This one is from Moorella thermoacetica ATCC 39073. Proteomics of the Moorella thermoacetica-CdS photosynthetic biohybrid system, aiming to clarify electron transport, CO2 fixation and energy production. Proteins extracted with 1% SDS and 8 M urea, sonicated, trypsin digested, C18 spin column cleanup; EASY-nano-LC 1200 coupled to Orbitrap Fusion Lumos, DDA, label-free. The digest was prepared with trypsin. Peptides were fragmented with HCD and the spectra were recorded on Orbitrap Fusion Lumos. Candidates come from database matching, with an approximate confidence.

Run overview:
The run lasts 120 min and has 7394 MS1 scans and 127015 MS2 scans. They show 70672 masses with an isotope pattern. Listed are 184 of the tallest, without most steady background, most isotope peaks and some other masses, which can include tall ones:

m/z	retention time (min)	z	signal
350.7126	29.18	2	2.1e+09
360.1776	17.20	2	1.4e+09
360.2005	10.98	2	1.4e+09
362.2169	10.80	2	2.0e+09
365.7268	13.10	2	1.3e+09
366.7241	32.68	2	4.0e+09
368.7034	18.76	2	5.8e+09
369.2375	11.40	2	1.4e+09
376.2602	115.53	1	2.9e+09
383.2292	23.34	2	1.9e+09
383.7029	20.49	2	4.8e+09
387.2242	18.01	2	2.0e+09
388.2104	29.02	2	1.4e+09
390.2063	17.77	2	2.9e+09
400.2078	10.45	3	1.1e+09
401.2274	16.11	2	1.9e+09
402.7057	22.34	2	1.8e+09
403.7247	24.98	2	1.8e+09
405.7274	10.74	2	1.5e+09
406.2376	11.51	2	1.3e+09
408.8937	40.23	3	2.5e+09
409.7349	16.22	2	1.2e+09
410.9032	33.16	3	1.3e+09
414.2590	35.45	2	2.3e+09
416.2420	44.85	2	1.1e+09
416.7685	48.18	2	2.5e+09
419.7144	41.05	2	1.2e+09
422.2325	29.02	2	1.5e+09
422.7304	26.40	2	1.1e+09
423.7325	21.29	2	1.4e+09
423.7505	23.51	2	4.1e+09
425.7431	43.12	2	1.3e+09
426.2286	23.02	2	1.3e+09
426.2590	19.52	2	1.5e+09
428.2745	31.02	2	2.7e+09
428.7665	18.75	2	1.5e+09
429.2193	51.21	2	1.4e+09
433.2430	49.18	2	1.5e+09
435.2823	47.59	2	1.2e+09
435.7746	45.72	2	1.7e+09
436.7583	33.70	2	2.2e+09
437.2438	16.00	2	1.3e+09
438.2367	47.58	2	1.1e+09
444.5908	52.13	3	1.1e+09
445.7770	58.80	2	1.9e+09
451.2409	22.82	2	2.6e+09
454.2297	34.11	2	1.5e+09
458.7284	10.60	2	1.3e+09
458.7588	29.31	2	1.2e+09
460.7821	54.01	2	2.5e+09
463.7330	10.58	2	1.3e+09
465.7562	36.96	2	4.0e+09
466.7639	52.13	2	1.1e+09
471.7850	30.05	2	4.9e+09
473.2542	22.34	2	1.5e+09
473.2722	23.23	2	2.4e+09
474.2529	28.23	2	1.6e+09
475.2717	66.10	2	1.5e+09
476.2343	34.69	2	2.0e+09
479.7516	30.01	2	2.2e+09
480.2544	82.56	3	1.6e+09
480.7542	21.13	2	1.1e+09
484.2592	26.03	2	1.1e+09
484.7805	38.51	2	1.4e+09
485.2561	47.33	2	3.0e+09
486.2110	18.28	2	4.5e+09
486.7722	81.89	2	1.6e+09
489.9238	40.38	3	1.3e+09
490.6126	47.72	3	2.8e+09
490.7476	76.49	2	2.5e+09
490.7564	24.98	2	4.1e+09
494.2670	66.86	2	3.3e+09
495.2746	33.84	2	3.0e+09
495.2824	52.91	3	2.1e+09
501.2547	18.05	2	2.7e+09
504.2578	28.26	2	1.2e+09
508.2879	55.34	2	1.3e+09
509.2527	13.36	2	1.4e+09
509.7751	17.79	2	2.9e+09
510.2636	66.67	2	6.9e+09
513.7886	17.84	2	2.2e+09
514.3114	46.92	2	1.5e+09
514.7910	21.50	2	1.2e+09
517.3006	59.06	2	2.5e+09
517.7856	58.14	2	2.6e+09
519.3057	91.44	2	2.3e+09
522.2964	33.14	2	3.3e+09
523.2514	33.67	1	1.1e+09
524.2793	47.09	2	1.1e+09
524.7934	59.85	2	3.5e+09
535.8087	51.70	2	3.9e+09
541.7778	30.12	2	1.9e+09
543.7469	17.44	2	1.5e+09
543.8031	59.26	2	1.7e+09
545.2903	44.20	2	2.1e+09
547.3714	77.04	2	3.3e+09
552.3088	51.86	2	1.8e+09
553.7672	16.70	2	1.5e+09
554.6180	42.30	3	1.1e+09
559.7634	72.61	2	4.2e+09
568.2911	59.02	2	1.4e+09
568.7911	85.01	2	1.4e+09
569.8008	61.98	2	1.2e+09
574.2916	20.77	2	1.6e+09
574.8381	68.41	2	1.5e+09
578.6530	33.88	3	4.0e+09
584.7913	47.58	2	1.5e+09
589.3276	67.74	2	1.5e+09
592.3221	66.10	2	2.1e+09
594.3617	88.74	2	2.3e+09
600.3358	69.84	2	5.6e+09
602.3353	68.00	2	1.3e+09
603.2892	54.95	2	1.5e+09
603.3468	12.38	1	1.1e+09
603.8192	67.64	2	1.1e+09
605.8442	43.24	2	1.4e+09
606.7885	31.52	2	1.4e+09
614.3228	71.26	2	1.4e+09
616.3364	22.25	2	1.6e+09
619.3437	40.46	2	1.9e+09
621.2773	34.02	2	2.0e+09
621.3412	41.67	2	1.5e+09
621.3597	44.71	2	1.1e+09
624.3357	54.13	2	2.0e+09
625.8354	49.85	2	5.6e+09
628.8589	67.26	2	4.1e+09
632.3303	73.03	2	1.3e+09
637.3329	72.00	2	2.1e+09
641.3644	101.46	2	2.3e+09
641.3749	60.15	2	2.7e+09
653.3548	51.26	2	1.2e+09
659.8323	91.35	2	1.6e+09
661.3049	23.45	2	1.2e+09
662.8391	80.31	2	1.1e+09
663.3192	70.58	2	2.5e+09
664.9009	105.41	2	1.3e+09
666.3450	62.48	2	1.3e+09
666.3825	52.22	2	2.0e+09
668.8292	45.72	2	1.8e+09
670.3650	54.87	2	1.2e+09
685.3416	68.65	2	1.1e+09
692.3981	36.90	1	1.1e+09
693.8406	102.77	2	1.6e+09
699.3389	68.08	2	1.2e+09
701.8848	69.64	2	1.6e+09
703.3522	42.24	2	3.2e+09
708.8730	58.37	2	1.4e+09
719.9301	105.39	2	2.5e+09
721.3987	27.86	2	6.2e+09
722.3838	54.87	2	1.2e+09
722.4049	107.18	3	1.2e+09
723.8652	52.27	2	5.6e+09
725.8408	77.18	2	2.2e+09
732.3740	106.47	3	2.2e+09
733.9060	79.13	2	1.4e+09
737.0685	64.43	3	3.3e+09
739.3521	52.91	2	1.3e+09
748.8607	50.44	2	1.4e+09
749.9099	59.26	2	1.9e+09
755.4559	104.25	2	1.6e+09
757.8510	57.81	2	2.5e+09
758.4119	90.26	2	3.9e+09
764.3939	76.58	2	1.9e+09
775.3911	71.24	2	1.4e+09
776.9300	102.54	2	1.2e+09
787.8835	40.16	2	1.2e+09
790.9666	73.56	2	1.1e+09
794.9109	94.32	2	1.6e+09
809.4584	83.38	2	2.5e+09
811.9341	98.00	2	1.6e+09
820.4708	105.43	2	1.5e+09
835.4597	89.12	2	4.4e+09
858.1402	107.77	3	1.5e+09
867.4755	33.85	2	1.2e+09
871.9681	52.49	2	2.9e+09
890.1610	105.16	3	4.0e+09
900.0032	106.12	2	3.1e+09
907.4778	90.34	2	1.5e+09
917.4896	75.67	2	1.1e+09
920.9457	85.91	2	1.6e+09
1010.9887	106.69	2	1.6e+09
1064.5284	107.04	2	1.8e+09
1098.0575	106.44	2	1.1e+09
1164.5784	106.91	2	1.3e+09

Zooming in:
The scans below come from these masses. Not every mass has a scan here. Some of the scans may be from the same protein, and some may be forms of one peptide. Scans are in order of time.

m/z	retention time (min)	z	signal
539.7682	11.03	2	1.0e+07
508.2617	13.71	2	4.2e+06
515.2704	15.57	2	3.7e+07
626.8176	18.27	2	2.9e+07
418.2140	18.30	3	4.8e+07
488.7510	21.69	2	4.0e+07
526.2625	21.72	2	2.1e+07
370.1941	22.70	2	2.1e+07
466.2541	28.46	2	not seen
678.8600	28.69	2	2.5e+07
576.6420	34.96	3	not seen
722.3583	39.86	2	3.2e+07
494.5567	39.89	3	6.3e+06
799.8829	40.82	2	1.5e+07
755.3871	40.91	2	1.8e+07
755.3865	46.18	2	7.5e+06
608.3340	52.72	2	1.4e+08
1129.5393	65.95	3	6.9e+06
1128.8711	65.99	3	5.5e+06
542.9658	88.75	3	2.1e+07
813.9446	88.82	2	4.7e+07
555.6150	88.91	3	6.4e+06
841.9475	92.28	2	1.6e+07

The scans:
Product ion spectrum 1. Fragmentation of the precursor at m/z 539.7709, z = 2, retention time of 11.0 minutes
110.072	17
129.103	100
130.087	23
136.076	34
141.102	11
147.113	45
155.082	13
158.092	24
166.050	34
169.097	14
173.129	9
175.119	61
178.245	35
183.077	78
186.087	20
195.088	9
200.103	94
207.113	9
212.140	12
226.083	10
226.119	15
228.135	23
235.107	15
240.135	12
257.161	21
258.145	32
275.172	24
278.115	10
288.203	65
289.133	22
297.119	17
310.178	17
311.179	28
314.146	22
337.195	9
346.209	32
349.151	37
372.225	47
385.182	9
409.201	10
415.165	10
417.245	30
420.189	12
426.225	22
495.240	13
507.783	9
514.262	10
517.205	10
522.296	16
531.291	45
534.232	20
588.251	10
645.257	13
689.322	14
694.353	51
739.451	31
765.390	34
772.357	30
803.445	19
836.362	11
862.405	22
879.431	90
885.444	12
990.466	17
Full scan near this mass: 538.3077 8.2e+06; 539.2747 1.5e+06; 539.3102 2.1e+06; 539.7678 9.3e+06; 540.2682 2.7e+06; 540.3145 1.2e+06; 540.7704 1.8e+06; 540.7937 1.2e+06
Likeliest peptide: AQNAYNAAQK
How sure: good
Source protein: Secretion protein HlyD (Moth_2328, Q2RG24)
Peak assignments:
147.113	y1
275.172	y2
346.209	y3
417.245	y4
531.291	y5
694.353	y6
765.390	y7
879.431	y8
200.103	b2
314.146	b3
385.182	b4
129.103	y1-H2O
130.087	y1-NH3
257.161	y2-H2O
258.145	y2-NH3
514.262	y5-NH3
862.405	y8-NH3
990.466	y9-NH3
183.077	b2-NH3
297.119	b3-NH3
645.257	b6-NH3
158.092	internal-NA-CO
186.087	internal-NA
207.113	internal-AY-CO
235.107	internal-AY
278.115	internal-YN
349.151	internal-NAY
420.189	internal-AYNA
136.076	immonium Y

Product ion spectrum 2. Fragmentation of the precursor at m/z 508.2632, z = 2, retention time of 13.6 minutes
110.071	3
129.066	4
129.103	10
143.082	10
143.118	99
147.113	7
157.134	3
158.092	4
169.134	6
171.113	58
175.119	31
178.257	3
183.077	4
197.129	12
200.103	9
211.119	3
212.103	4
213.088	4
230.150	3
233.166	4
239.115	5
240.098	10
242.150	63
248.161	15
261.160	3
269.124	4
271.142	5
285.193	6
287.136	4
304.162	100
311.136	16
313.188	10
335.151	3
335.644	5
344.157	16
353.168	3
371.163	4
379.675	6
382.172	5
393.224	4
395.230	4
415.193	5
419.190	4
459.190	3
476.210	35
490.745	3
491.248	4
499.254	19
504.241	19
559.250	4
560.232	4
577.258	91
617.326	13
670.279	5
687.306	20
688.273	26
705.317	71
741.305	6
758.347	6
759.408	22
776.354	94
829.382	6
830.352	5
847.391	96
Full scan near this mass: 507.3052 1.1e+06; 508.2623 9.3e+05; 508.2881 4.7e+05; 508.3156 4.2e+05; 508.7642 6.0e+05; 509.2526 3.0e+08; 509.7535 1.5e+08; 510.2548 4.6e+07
Likeliest peptide: QQAAIAEER
How sure: firm
Source protein: Secretion protein HlyD (Moth_2328, Q2RG24)
Peak assignments:
175.119	y1
304.162	y2
504.241	y4
617.326	y5
158.092	y1-NH3
287.136	y2-NH3
415.193	y3-H2O
239.115	b2-H2O
240.098	b2-NH3
311.136	b3-NH3
382.172	b4-NH3
499.254	precursor-H2O 2+
271.142	internal-QAA
Probably co-isolated: GLAAQTGDER, 2+, precursor 509.25. Ions: b2 171.113, b3 242.150, b4 313.188, y3 419.190, y4 476.210, y5 577.258, y6 705.317, y7 776.354, y8 847.391

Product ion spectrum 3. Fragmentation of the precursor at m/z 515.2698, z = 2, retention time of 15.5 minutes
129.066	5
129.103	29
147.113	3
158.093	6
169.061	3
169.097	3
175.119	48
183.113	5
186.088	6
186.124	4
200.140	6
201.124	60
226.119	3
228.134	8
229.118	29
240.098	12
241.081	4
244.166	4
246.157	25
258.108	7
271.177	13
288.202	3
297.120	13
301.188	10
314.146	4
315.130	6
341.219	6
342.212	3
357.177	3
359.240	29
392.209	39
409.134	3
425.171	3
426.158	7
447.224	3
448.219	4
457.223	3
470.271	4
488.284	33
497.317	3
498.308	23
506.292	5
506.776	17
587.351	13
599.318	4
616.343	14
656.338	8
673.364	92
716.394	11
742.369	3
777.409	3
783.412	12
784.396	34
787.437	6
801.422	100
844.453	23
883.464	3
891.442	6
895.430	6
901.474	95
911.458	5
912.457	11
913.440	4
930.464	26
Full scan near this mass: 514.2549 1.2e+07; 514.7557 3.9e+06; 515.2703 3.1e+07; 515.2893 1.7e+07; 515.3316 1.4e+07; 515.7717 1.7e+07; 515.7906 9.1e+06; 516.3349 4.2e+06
Likeliest peptide: VEQGQELAR
How sure: firm
Source protein: Secretion protein HlyD (Moth_2328, Q2RG24)
Peak assignments:
175.119	y1
246.157	y2
359.240	y3
488.284	y4
616.343	y5
673.364	y6
801.422	y7
930.464	y8
229.118	b2
357.177	b3
158.093	y1-NH3
342.212	y3-NH3
470.271	y4-H2O
599.318	y5-NH3
656.338	y6-NH3
783.412	y7-H2O
392.209	y7-H2O 2+
912.457	y8-H2O
913.440	y8-NH3
457.223	y8-NH3 2+
201.124	a2
186.088	internal-QG
240.098	internal-EQ-H2O
258.108	internal-EQ
297.120	internal-EQG-H2O
314.146	internal-QGQ
315.130	internal-EQG

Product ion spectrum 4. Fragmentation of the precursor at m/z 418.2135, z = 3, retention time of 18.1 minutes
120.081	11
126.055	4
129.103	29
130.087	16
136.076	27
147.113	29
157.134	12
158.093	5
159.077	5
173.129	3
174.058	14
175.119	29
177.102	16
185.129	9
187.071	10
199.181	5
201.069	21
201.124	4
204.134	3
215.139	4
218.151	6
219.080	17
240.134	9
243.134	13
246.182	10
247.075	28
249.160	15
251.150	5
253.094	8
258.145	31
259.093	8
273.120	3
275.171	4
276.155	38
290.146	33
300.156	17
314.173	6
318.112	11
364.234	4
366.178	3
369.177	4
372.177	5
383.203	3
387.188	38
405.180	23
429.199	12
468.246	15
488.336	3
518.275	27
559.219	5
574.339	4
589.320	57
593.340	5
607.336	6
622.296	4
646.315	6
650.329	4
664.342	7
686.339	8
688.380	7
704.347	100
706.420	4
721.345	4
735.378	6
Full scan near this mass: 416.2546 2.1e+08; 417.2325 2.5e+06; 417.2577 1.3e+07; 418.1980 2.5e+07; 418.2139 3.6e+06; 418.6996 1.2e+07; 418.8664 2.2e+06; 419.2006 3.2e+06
Likeliest peptide: LLHDQGAIDDR
How sure: firm
Source protein: Secretion protein HlyD (Moth_2328, Q2RG24)
Peak assignments:
175.119	y1
290.146	y2
646.315	y6
364.234	b3
240.134	b4 2+
664.342	b6
735.378	b7
158.093	y1-NH3
273.120	y2-NH3
199.181	a2
300.156	internal-AID
366.178	internal-LHD

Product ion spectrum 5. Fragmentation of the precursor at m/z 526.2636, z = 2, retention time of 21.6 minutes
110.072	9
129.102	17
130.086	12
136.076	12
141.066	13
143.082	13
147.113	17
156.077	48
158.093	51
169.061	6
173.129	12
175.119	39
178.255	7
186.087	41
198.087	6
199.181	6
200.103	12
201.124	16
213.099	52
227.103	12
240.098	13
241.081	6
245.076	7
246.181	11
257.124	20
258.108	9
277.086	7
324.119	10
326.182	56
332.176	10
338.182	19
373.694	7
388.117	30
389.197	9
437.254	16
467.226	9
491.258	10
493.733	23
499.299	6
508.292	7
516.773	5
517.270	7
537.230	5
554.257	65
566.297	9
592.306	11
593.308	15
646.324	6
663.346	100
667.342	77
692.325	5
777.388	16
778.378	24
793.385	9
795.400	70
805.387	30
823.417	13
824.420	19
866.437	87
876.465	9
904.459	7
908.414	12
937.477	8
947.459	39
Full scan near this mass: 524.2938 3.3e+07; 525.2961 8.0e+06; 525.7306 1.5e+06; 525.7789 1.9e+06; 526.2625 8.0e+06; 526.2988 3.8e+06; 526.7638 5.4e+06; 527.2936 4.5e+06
Likeliest peptide: NAAQISYER
How sure: firm
Source protein: Secretion protein HlyD (Moth_2328, Q2RG24)
Peak assignments:
175.119	y1
467.226	y3
554.257	y4
667.342	y5
795.400	y6
866.437	y7
937.477	y8
186.087	b2
257.124	b3
537.230	y4-NH3
777.388	y6-H2O
778.378	y6-NH3
389.197	y6-H2O 2+
169.061	b2-NH3
240.098	b3-NH3
158.093	a2
143.082	internal-AA
173.129	internal-IS-CO
200.103	internal-AQ
201.124	internal-IS
136.076	immonium Y

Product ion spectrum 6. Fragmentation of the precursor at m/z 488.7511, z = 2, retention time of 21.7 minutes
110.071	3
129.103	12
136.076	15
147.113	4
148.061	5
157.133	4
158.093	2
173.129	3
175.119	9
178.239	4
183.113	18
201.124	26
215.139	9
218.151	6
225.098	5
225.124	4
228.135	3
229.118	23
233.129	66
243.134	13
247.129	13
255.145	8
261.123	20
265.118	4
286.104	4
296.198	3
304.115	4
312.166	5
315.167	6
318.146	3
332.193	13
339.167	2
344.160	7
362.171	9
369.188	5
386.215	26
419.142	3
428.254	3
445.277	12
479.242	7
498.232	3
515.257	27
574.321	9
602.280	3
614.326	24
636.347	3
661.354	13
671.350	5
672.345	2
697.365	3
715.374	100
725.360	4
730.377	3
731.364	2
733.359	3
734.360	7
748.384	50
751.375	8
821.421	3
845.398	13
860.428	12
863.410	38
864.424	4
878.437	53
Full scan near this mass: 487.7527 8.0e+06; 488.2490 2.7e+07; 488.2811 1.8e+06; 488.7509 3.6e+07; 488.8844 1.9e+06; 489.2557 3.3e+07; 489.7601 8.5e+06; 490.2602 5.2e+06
Likeliest peptide: LDSSELNAK
How sure: firm
Source protein: Secretion protein HlyD (Moth_2328, Q2RG24)
Peak assignments:
147.113	y1
218.151	y2
332.193	y3
445.277	y4
574.321	y5
661.354	y6
748.384	y7
863.410	y8
229.118	b2
129.103	y1-H2O
315.167	y3-NH3
428.254	y4-NH3
730.377	y7-H2O
731.364	y7-NH3
845.398	y8-H2O
201.124	a2
286.104	internal-SSE-H2O
304.115	internal-SSE
419.142	internal-DSSE

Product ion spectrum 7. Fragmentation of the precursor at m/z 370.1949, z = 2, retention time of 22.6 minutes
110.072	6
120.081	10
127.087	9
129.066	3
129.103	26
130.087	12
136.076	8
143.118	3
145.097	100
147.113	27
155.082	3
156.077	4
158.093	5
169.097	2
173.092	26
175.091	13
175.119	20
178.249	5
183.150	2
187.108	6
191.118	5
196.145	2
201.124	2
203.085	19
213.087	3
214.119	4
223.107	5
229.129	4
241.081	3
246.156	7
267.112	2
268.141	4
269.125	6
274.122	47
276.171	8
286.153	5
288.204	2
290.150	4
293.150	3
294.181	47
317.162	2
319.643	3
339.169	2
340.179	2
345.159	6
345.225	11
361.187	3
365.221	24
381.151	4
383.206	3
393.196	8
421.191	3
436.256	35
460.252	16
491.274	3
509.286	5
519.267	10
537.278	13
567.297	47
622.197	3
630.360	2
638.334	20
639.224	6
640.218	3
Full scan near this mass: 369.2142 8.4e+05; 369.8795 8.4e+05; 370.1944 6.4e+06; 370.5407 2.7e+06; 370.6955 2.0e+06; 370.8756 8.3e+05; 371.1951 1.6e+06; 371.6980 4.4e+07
Likeliest peptide: TAMAAFK
How sure: firm
Source protein: Secretion protein HlyD (Moth_2328, Q2RG24)
Peak assignments:
147.113	y1
294.181	y2
365.221	y3
436.256	y4
567.297	y5
638.334	y6
173.092	b2
129.103	y1-H2O
130.087	y1-NH3
276.171	y2-H2O
155.082	b2-H2O
145.097	a2
361.187	precursor-H2O 2+
175.091	internal-AM-CO
203.085	internal-AM
274.122	internal-AMA
290.150	internal-AAF
345.159	internal-AMAA
421.191	internal-MAAF
120.081	immonium F
Probably co-isolated: ERPPGLDVAR, 3+, precursor 370.54. Ions: y1 175.119, y2 246.156, b2 286.153, y3 345.225, b3 383.206, y4 460.252, b5 537.278, y6 630.360

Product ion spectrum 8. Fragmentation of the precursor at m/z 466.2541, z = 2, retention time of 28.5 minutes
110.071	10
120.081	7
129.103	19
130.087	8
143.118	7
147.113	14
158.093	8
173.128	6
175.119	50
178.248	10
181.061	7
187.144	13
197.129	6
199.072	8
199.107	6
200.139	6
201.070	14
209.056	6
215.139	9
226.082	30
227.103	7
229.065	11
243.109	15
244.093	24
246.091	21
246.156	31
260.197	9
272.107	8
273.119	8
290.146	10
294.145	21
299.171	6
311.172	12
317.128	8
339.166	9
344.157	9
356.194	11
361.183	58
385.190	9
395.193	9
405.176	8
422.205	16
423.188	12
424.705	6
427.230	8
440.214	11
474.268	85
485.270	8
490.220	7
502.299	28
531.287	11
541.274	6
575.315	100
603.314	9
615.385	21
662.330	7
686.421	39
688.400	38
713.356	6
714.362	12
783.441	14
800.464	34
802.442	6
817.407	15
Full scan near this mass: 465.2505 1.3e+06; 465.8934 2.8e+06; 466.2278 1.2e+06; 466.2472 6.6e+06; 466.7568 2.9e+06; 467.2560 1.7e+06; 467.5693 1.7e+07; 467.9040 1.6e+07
Likeliest peptide: MNALNQIK
How sure: firm
Source protein: Secretion protein HlyD (Moth_2328, Q2RG24)
Peak assignments:
147.113	y1
260.197	y2
502.299	y4
615.385	y5
686.421	y6
800.464	y7
246.091	b2
317.128	b3
129.103	y1-H2O
130.087	y1-NH3
485.270	y4-NH3
783.441	y7-NH3
229.065	b2-NH3
299.171	internal-NAL
356.194	internal-LNQ
427.230	internal-ALNQ
Probably co-isolated: ENLTLADR, 2+, precursor 466.25. Ions: y1 175.119, b2 244.093, y2 290.146, y3 361.183, y4 474.268, y5 575.315, y6 688.400, y7 802.442

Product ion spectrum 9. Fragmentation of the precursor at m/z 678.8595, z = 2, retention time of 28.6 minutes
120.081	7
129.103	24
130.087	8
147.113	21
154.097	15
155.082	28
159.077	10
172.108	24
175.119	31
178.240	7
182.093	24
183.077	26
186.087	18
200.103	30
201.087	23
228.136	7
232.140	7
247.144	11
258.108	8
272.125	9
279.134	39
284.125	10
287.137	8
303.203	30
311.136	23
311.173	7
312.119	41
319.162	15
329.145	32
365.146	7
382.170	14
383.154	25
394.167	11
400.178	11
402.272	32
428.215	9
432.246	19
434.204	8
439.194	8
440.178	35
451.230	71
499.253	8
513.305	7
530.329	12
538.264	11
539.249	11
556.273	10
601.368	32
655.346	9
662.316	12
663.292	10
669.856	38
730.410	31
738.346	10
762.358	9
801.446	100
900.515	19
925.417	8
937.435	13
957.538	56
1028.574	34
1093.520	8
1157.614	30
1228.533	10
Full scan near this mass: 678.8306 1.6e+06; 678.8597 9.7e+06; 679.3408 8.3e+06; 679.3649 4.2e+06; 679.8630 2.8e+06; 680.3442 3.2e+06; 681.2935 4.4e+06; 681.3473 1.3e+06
Likeliest peptide: QAEAGVAEAQVGVK
How sure: firm
Source protein: Secretion protein HlyD (Moth_2328, Q2RG24)
Peak assignments:
147.113	y1
303.203	y3
402.272	y4
530.329	y5
601.368	y6
730.410	y7
801.446	y8
900.515	y9
957.538	y10
1028.574	y11
1157.614	y12
200.103	b2
329.145	b3
556.273	b6
129.103	y1-H2O
130.087	y1-NH3
513.305	y5-NH3
182.093	b2-H2O
183.077	b2-NH3
311.136	b3-H2O
312.119	b3-NH3
382.170	b4-H2O
383.154	b4-NH3
439.194	b5-H2O
440.178	b5-NH3
538.264	b6-H2O
539.249	b6-NH3
738.346	b8-H2O
937.435	b10-H2O
1093.520	b12-H2O
172.108	a2
669.856	precursor-H2O 2+
201.087	internal-AE
228.136	internal-QV
258.108	internal-EAG
272.125	internal-AEA
428.215	internal-EAQV

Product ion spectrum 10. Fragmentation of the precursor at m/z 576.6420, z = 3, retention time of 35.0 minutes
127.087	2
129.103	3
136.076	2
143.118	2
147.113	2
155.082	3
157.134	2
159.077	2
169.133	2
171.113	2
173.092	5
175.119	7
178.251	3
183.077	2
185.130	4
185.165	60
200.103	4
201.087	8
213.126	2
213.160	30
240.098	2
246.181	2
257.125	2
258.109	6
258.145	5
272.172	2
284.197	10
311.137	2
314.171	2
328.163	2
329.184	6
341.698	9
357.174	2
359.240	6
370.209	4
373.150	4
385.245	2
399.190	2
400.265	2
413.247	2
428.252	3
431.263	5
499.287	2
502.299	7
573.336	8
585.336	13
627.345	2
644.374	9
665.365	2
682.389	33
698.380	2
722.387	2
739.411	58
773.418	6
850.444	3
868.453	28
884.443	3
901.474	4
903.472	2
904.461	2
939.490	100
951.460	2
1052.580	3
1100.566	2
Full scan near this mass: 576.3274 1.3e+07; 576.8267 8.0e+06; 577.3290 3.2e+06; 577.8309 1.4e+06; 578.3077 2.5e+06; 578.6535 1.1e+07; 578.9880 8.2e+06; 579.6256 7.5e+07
Likeliest peptide: TGVAVAQAQQEAAAGQVK isolated at M+1
How sure: good
Source protein: Secretion protein HlyD (Moth_2328, Q2RG24)
Peak assignments:
147.113	y1
246.181	y2
431.263	y4
502.299	y5
573.336	y6
644.374	y7
773.418	y8
901.474	y9
1100.566	y11
159.077	b2
258.145	b3
329.184	b4
428.252	b5
499.287	b6
627.345	b7
698.380	b8
129.103	y1-H2O
884.443	y9-NH3

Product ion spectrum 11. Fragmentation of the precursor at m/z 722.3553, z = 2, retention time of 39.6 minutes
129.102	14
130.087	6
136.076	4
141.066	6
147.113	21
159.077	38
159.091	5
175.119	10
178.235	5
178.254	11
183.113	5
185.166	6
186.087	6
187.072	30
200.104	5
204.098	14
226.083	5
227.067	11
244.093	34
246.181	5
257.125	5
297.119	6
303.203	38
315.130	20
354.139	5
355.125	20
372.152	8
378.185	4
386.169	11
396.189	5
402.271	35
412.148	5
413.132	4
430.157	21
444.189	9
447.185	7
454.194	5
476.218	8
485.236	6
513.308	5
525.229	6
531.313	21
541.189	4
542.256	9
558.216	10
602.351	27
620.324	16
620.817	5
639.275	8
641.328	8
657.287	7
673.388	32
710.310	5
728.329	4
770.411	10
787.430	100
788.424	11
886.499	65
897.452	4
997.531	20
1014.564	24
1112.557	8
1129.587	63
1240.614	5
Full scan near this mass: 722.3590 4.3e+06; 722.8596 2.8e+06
Likeliest peptide: DAQDQVNAAEVGVK
How sure: firm
Source protein: Secretion protein HlyD (Moth_2328, Q2RG24)
Peak assignments:
147.113	y1
246.181	y2
303.203	y3
402.271	y4
531.313	y5
602.351	y6
673.388	y7
787.430	y8
886.499	y9
1014.564	y10
1129.587	y11
187.072	b2
315.130	b3
430.157	b4
558.216	b5
657.287	b6
129.102	y1-H2O
130.087	y1-NH3
513.308	y5-H2O
770.411	y8-NH3
997.531	y10-NH3
1112.557	y11-NH3
1240.614	y12-NH3
620.324	y12-H2O 2+
620.817	y12-NH3 2+
297.119	b3-H2O
412.148	b4-H2O
413.132	b4-NH3
541.189	b5-NH3
639.275	b6-H2O
159.077	a2
186.087	internal-NA
200.104	internal-AQ
244.093	internal-QD
257.125	internal-NAA
372.152	internal-QDQ
386.169	internal-NAAE

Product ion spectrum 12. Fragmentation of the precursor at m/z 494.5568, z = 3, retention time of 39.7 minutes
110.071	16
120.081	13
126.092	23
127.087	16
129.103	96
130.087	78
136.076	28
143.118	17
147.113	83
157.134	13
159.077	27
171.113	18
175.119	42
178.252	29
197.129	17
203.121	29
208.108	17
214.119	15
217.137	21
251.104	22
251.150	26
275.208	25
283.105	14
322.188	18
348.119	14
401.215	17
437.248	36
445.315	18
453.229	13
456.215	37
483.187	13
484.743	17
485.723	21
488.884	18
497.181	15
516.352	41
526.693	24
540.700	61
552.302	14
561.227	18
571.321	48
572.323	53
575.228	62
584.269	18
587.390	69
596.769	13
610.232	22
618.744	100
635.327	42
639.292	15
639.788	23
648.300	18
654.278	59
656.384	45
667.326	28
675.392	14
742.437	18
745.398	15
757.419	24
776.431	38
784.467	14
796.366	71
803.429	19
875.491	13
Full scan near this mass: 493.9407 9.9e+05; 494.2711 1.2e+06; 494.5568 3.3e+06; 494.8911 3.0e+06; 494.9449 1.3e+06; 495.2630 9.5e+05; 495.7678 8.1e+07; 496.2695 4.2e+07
Likeliest peptide: DAQDQVNAAEVGVK + a calcium ion in place of two protons (+37.947 Da) (site open)
How sure: tentative
Source protein: Secretion protein HlyD (Moth_2328, Q2RG24), if the peptide is right
Peak assignments:
147.113	y1
584.269	y11 2+
648.300	y12 2+
456.215	y13 3+
129.103	y1-H2O
130.087	y1-NH3
639.292	y12-H2O 2+
639.788	y12-NH3 2+
159.077	a2
488.884	precursor-NH3 3+

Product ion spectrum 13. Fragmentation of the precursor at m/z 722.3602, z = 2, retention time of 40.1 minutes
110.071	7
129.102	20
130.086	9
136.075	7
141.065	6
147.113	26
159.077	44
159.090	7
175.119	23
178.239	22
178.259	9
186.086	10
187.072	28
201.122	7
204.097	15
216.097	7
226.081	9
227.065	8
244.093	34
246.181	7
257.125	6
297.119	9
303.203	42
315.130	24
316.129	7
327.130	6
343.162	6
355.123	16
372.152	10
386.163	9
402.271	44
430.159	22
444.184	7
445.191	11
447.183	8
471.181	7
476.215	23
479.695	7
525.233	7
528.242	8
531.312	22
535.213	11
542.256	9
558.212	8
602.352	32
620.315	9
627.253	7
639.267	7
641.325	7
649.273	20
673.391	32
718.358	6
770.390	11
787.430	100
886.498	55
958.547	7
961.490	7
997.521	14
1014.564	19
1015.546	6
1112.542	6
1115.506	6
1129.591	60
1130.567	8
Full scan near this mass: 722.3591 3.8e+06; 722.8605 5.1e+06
The same precursor as scan 11 and at about the same time. Recurring here: scan 11's y4, y5, y6, y7, y8, y9, y10 and y11.
Likeliest peptide: DAQDQVNAAEVGVK
How sure: firm
Source protein: Secretion protein HlyD (Moth_2328, Q2RG24)
Peak assignments:
147.113	y1
246.181	y2
303.203	y3
402.271	y4
531.312	y5
602.352	y6
673.391	y7
787.430	y8
886.498	y9
1014.564	y10
1129.591	y11
187.072	b2
315.130	b3
430.159	b4
558.212	b5
129.102	y1-H2O
130.086	y1-NH3
997.521	y10-NH3
620.315	y12-H2O 2+
297.119	b3-H2O
639.267	b6-H2O
159.077	a2
186.086	internal-NA
216.097	internal-QD-CO
244.093	internal-QD
257.125	internal-NAA
343.162	internal-DQV
372.152	internal-QDQ

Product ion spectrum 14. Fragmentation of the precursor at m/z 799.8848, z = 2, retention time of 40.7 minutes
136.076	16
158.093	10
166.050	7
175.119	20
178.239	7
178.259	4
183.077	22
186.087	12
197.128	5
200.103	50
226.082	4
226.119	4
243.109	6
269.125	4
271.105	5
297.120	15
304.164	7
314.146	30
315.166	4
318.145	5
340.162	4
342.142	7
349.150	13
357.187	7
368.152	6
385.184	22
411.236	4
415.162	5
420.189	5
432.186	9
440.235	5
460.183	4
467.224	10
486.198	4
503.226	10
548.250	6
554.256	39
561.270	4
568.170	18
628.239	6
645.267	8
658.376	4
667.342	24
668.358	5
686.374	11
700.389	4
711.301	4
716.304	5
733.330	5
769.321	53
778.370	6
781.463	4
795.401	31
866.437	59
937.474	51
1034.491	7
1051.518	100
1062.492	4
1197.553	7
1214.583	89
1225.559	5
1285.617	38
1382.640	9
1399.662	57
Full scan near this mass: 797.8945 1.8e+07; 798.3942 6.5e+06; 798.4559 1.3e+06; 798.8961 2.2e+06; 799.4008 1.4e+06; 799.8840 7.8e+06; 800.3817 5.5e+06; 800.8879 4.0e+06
Compared with scan 5, this peptide measures about 547.24 Da heavier. Shared peaks include that scan's y1, y3, y4, y5, y6, y7 and y8. Shifted by that mass: scan 5's b2 to 733.330 (b7 here).
Likeliest peptide: AQNAYNAAQISYER
How sure: firm
Source protein: Secretion protein HlyD (Moth_2328, Q2RG24)
Peak assignments:
175.119	y1
304.164	y2
467.224	y3
554.256	y4
667.342	y5
795.401	y6
866.437	y7
937.474	y8
1051.518	y9
1214.583	y10
1285.617	y11
1399.662	y12
200.103	b2
314.146	b3
385.184	b4
548.250	b5
733.330	b7
158.093	y1-NH3
778.370	y6-NH3
1034.491	y9-NH3
1197.553	y10-NH3
1382.640	y12-NH3
183.077	b2-NH3
297.120	b3-NH3
645.267	b6-NH3
716.304	b7-NH3
357.187	a4
186.087	internal-NA
243.109	internal-QN
349.150	internal-NAY
420.189	internal-AYNA
136.076	immonium Y

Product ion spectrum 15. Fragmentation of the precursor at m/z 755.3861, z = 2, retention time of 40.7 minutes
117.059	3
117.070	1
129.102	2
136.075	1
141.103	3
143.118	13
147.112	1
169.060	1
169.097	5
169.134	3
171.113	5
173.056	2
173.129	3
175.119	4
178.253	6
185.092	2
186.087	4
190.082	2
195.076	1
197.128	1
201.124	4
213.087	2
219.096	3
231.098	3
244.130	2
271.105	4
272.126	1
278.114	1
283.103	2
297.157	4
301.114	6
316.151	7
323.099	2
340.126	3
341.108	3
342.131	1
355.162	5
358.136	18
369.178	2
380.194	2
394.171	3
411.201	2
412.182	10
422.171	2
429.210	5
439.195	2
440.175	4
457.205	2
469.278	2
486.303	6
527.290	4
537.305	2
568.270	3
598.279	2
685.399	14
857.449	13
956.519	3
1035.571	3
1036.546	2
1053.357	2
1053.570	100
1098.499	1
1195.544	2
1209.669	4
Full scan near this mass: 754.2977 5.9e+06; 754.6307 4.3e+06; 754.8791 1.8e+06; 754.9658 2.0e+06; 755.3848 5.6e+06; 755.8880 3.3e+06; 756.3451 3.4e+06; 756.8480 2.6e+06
Likeliest peptide: DGQGVPVGDAQPTIR
How sure: firm
Source protein: Metalloprotease TldD (Moth_1542, Q2RI88)
Peak assignments:
175.119	y1
486.303	y4
685.399	y6
857.449	y8
956.519	y9
1053.570	y10
527.290	y10 2+
1209.669	y12
173.056	b2
301.114	b3
358.136	b4
457.205	b5
469.278	y4-NH3
1036.546	y10-NH3
283.103	b3-H2O
340.126	b4-H2O
341.108	b4-NH3
439.195	b5-H2O
440.175	b5-NH3
429.210	a5
169.134	internal-VP-CO
186.087	internal-GQ
197.128	internal-VP
272.126	internal-VGD
297.157	internal-AQP
369.178	internal-PVGD
412.182	internal-DAQP
568.270	internal-PVGDAQ

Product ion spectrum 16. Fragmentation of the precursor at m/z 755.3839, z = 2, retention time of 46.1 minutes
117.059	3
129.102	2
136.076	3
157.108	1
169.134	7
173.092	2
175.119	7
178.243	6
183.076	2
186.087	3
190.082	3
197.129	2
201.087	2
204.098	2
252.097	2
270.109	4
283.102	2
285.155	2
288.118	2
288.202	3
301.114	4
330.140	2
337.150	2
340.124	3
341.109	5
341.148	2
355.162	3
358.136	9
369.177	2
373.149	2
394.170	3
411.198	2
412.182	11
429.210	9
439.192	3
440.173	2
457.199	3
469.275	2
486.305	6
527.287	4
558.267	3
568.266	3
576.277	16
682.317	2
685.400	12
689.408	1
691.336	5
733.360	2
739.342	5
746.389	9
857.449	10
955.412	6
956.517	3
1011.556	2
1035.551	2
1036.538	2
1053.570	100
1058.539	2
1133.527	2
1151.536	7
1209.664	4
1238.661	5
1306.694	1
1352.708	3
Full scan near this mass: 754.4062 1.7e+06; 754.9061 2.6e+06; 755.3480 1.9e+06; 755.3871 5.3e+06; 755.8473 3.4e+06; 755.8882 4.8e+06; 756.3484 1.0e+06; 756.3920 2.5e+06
The same precursor as scan 15, but 5 min later. Recurring here: scan 15's y1, y4, y6, y8, y9, y10, y10 2+ and y12.
Likeliest peptide: DGQGVPVGDAQPTIR
How sure: firm
Source protein: Metalloprotease TldD (Moth_1542, Q2RI88)
Peak assignments:
175.119	y1
288.202	y2
486.305	y4
685.400	y6
857.449	y8
956.517	y9
1053.570	y10
527.287	y10 2+
1209.664	y12
301.114	b3
358.136	b4
157.108	y1-H2O
469.275	y4-NH3
1035.551	y10-H2O
1036.538	y10-NH3
283.102	b3-H2O
340.124	b4-H2O
341.109	b4-NH3
439.192	b5-H2O
330.140	a4
746.389	precursor-H2O 2+
169.134	internal-VP-CO
186.087	internal-GQ
197.129	internal-VP
285.155	internal-QGV
369.177	internal-PVGD
412.182	internal-DAQP

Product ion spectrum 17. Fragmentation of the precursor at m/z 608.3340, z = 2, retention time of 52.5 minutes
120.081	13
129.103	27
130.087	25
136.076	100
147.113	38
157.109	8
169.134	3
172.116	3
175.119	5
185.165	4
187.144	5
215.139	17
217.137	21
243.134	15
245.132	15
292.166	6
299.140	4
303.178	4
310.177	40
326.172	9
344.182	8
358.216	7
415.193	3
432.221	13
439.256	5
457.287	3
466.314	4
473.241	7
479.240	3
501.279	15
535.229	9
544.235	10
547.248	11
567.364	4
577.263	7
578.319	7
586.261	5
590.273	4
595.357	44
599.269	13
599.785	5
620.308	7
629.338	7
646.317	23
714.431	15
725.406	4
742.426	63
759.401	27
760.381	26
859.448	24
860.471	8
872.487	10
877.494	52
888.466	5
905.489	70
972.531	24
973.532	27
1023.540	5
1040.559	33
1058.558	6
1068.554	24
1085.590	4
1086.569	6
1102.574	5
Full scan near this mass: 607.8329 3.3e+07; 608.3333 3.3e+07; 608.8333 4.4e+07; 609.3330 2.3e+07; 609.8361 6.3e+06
Likeliest peptide: IETLLVDEGAR
How sure: firm
Source protein: Secretion protein HlyD (Moth_2328, Q2RG24)
Peak assignments:
175.119	y1
303.178	y3
432.221	y4
547.248	y5
646.317	y6
759.401	y7
872.487	y8
973.532	y9
1102.574	y10
243.134	b2
344.182	b3
157.109	y1-H2O
415.193	y4-NH3
326.172	b3-H2O
439.256	b4-H2O
1023.540	b10-H2O
215.139	a2
Probably co-isolated: RPVLEFYYK, 2+, precursor 607.83. Ions: y1 147.113, y2 310.177, b4 466.314, y3 473.241, b5 595.357, y4 620.308, b6 742.426, b7 905.489, y8 1058.558, b8 1068.554

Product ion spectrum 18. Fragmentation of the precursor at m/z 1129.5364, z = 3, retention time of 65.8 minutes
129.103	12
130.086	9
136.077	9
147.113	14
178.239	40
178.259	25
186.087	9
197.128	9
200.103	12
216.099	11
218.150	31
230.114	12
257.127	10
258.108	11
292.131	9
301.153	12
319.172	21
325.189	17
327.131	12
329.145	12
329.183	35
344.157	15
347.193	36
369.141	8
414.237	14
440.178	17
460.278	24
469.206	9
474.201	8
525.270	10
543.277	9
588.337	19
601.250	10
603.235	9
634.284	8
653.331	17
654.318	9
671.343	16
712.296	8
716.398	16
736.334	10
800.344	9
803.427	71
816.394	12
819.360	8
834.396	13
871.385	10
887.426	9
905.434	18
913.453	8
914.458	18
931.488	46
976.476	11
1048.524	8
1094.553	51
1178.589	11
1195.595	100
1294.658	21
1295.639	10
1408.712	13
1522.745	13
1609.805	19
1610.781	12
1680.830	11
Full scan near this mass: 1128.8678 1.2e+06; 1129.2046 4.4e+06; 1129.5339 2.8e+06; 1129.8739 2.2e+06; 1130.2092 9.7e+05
Likeliest peptide: LTQAEGAYAAAQGQESQASNNVTYQSQQIEAK isolated at M+2
How sure: fair
Alternative assignments: LTQAEGAYAAAQ(+0.98)GQESQASNNVTYQSQQIEAK isolated at M+1 (speculative); LTQAEGAYAAAQGQ(+0.98)ESQASNNVTYQSQQIEAK isolated at M+1 (speculative); LTQAEGAYAAAQGQESQ(+0.98)ASNNVTYQSQQIEAK isolated at M+1 (speculative)
A deamidated peptide is hard to tell from a heavier isotope of the unmodified one.
Source protein: Secretion protein HlyD (Moth_2328, Q2RG24)
Peak assignments (best match):
147.113	y1
218.150	y2
347.193	y3
460.278	y4
588.337	y5
716.398	y6
803.427	y7
931.488	y8
1094.553	y9
1195.595	y10
1294.658	y11
1408.712	y12
1522.745	y13
1609.805	y14
1680.830	y15
414.237	b4
543.277	b5
671.343	b7
834.396	b8
905.434	b9
976.476	b10
129.103	y1-H2O
130.086	y1-NH3
329.183	y3-H2O
914.458	y8-NH3
1178.589	y10-NH3
197.128	b2-H2O
325.189	b3-H2O
525.270	b5-H2O
653.331	b7-H2O
654.318	b7-NH3
816.394	b8-H2O
887.426	b9-H2O
186.087	internal-QG
200.103	internal-QA
216.099	internal-SQ
230.114	internal-TQ
257.127	internal-QQ
258.108	internal-QE
292.131	internal-YQ
301.153	internal-TQA
329.145	internal-QAE
344.157	internal-QSQ
136.077	immonium Y

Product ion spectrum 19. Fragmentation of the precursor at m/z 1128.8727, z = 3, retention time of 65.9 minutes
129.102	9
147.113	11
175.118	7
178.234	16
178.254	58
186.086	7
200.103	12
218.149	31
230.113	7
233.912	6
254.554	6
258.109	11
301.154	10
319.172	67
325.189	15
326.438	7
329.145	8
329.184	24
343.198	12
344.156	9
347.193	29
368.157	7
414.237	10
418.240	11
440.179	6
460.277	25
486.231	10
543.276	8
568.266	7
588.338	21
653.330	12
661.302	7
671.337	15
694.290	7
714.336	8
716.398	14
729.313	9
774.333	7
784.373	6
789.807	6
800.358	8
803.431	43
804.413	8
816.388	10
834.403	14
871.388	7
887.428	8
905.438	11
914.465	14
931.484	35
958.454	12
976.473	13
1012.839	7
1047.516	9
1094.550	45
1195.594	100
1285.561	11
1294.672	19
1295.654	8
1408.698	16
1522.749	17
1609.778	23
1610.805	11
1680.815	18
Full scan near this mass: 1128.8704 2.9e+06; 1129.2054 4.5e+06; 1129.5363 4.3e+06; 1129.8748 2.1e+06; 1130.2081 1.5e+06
Likeliest peptide: LTQAEGAYAAAQGQESQASNNVTYQSQQIEAK
How sure: firm
Source protein: Secretion protein HlyD (Moth_2328, Q2RG24)
Peak assignments:
147.113	y1
218.149	y2
347.193	y3
460.277	y4
588.338	y5
716.398	y6
803.431	y7
931.484	y8
1094.550	y9
1195.594	y10
1294.672	y11
1408.698	y12
1522.749	y13
1609.778	y14
1680.815	y15
343.198	b3
414.237	b4
543.276	b5
671.337	b7
834.403	b8
905.438	b9
976.473	b10
1047.516	b11
129.102	y1-H2O
329.184	y3-H2O
914.465	y8-NH3
325.189	b3-H2O
653.330	b7-H2O
816.388	b8-H2O
887.428	b9-H2O
958.454	b10-H2O
186.086	internal-QG
200.103	internal-QA
230.113	internal-TQ
258.109	internal-QE
301.154	internal-TQA
329.145	internal-QAE
344.156	internal-QSQ

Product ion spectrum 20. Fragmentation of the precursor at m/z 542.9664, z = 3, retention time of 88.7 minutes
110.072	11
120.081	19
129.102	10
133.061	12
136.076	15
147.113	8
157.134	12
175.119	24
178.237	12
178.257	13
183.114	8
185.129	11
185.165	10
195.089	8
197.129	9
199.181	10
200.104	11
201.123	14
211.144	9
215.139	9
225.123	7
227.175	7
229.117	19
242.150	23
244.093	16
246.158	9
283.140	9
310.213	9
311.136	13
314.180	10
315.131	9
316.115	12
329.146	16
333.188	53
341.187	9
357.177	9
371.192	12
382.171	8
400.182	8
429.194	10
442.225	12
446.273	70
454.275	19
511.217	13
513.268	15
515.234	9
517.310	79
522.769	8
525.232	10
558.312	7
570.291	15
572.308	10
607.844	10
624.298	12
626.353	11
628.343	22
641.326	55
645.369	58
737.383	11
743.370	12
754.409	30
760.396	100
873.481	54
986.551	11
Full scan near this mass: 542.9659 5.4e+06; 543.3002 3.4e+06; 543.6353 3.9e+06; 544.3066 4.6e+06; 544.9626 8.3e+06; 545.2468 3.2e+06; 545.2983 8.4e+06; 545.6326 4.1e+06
Likeliest peptide: LQEAQALLDQAISAR
How sure: firm
Source protein: Secretion protein HlyD (Moth_2328, Q2RG24)
Peak assignments:
175.119	y1
246.158	y2
333.188	y3
446.273	y4
517.310	y5
645.369	y6
760.396	y7
873.481	y8
242.150	b2
371.192	b3
570.291	b5
641.326	b6
754.409	b7
628.343	y6-NH3
314.180	y6-H2O 2+
743.370	y7-NH3
225.123	b2-NH3
624.298	b6-NH3
737.383	b7-NH3
157.134	internal-AL-CO
183.114	internal-IS-H2O
185.129	internal-AL
199.181	internal-LL-CO
200.104	internal-AQ
201.123	internal-IS
227.175	internal-LL
229.117	internal-LD
244.093	internal-DQ
311.136	internal-QEA-H2O
315.131	internal-DQA
329.146	internal-QEA
357.177	internal-LDQ
400.182	internal-EAQA

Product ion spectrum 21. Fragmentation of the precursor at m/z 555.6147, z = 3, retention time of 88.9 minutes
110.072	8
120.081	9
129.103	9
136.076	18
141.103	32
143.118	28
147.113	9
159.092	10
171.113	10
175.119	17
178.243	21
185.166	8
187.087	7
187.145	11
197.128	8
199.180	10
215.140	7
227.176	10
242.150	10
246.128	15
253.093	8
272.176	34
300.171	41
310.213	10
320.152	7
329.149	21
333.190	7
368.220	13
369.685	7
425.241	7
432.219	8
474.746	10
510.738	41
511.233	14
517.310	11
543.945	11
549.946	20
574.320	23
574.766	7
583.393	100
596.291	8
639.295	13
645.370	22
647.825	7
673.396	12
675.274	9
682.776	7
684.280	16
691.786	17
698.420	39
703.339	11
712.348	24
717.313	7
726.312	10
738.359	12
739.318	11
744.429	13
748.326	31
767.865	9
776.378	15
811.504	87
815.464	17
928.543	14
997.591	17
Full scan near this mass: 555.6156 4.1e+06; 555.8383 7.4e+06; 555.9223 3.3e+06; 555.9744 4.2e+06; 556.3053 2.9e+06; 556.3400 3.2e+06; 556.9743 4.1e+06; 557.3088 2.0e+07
Likeliest peptide: LQEAQALLDQAISAR + a calcium ion in place of two protons (+37.947 Da) (site open)
How sure: tentative
Source protein: Secretion protein HlyD (Moth_2328, Q2RG24), if the peptide is right
Peak assignments:
175.119	y1
333.190	y3
517.310	y5
645.370	y6
647.825	y12 2+
432.219	y12 3+
712.348	y13 2+
776.378	y14 2+
242.150	b2
703.339	y13-H2O 2+
767.865	y14-NH3 2+
549.946	precursor-NH3 3+

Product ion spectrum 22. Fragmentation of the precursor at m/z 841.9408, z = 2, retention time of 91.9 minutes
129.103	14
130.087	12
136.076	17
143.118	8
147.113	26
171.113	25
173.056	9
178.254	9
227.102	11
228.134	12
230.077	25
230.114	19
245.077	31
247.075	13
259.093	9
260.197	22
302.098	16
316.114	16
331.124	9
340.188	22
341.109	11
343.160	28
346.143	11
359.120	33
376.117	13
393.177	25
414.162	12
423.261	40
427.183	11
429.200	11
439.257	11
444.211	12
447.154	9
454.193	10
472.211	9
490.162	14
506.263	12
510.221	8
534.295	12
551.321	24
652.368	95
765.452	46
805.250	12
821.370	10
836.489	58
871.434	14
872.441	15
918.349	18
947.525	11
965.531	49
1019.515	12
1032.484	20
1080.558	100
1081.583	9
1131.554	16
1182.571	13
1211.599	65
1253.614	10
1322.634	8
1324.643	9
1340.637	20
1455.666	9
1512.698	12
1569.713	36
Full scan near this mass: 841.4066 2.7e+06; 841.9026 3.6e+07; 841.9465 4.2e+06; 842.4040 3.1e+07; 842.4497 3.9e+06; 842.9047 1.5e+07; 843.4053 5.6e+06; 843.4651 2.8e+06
Likeliest peptide: IPELVVGGILDEGDKE
How sure: fair
Source protein: Metalloprotease TldD (Moth_1542, Q2RI88), if the peptide is right
Peak assignments:
1032.484	y10
1131.554	y11
340.188	b3
765.452	b8
Probably co-isolated: IGGDEMDEAITQYIK, 2+, precursor 841.90. Ions: y1 147.113, b2 171.113, b3 228.134, y2 260.197, b4 343.160, y3 423.261, y4 551.321, y5 652.368, y7 836.489, b9 918.349, y8 965.531, y9 1080.558, y10 1211.599, y11 1340.637, y12 1455.666, y13 1512.698, y14 1569.713

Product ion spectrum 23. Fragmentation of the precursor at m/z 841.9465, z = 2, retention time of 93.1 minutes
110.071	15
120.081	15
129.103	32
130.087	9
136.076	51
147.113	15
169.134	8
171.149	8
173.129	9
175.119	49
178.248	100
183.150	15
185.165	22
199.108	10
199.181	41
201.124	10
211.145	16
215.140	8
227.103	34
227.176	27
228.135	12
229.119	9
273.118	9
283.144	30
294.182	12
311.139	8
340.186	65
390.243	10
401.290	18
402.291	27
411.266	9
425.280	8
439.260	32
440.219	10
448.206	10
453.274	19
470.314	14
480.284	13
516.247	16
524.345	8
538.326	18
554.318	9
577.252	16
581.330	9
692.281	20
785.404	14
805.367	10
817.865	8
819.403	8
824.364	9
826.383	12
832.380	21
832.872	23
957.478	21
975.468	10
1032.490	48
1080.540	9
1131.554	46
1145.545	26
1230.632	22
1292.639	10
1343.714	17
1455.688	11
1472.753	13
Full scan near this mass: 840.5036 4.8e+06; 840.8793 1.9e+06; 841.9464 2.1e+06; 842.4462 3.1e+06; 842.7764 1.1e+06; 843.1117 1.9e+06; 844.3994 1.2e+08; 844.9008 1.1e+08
Likeliest peptide: IPELVVGGILDEGDKE
How sure: firm
Source protein: Metalloprotease TldD (Moth_1542, Q2RI88)
Peak assignments:
448.206	y4
577.252	y5
692.281	y6
805.367	y7
975.468	y9
1032.490	y10
1131.554	y11
1230.632	y12
1343.714	y13
1472.753	y14
785.404	y15 2+
211.145	b2
340.186	b3
453.274	b4
183.150	a2
425.280	a4
228.135	internal-GGI
439.260	internal-PELV
538.326	internal-PELVV
Probably co-isolated: LIYFSTGSTTMYGLK, 2+, precursor 841.42. Ions: y1 147.113, b2 227.176, b3 390.243, y4 480.284, y9 957.478, y13 1455.688

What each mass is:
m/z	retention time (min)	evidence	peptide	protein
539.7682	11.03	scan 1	AQNAYNAAQK	Secretion protein HlyD (Q2RG24)
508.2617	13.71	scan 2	QQAAIAEER	Secretion protein HlyD (Q2RG24)
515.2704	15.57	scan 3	VEQGQELAR	Secretion protein HlyD (Q2RG24)
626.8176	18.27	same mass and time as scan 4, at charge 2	LLHDQGAIDDR	Secretion protein HlyD (Q2RG24)
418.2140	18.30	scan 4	LLHDQGAIDDR	Secretion protein HlyD (Q2RG24)
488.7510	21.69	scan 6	LDSSELNAK	Secretion protein HlyD (Q2RG24)
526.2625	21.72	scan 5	NAAQISYER	Secretion protein HlyD (Q2RG24)
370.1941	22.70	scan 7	TAMAAFK	Secretion protein HlyD (Q2RG24)
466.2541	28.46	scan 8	MNALNQIK	Secretion protein HlyD (Q2RG24)
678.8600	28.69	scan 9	QAEAGVAEAQVGVK	Secretion protein HlyD (Q2RG24)
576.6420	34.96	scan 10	TGVAVAQAQQEAAAGQVK isolated at M+1	Secretion protein HlyD (Q2RG24)
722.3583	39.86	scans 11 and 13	DAQDQVNAAEVGVK	Secretion protein HlyD (Q2RG24)
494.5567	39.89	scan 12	DAQDQVNAAEVGVK and a calcium ion in place of two protons (+37.947 Da), position not fixed by the fragments (only a guess)	Secretion protein HlyD (Q2RG24), if the peptide is right
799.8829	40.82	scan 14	AQNAYNAAQISYER	Secretion protein HlyD (Q2RG24)
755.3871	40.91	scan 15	DGQGVPVGDAQPTIR	Metalloprotease TldD (Q2RI88)
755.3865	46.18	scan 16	DGQGVPVGDAQPTIR	Metalloprotease TldD (Q2RI88)
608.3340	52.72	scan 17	IETLLVDEGAR	Secretion protein HlyD (Q2RG24)
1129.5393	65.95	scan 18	LTQAEGAYAAAQGQESQASNNVTYQSQQIEAK isolated at M+2 (uncertain)	Secretion protein HlyD (Q2RG24)
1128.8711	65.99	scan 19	LTQAEGAYAAAQGQESQASNNVTYQSQQIEAK	Secretion protein HlyD (Q2RG24)
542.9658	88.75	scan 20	LQEAQALLDQAISAR	Secretion protein HlyD (Q2RG24)
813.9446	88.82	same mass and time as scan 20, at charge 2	LQEAQALLDQAISAR	Secretion protein HlyD (Q2RG24)
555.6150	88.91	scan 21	LQEAQALLDQAISAR, carrying a calcium ion in place of two protons (+37.947 Da) at an undetermined site (only a guess)	Secretion protein HlyD (Q2RG24), if the peptide is right
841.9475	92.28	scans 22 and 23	IPELVVGGILDEGDKE	Metalloprotease TldD (Q2RI88)

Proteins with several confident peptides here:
- Scans 1, 2, 3, 4, 5, 6, 7, 8, 9, 10, 11, 13, 14, 17, 18, 19 and 20: 15 peptides of Secretion protein HlyD (Moth_2328, Q2RG24). These scans cover residues 1-8, 36-44, 57-63, 68-128, 131-158, 176-186, 198-221 and 223-255 of its 398 residues. Scans 12 and 21 may belong here too.
- Scans 15, 16 and 23: 2 peptides of Metalloprotease TldD (Moth_1542, Q2RI88). These scans cover residues 437-467 of its 467 residues. Scan 22 may belong here too.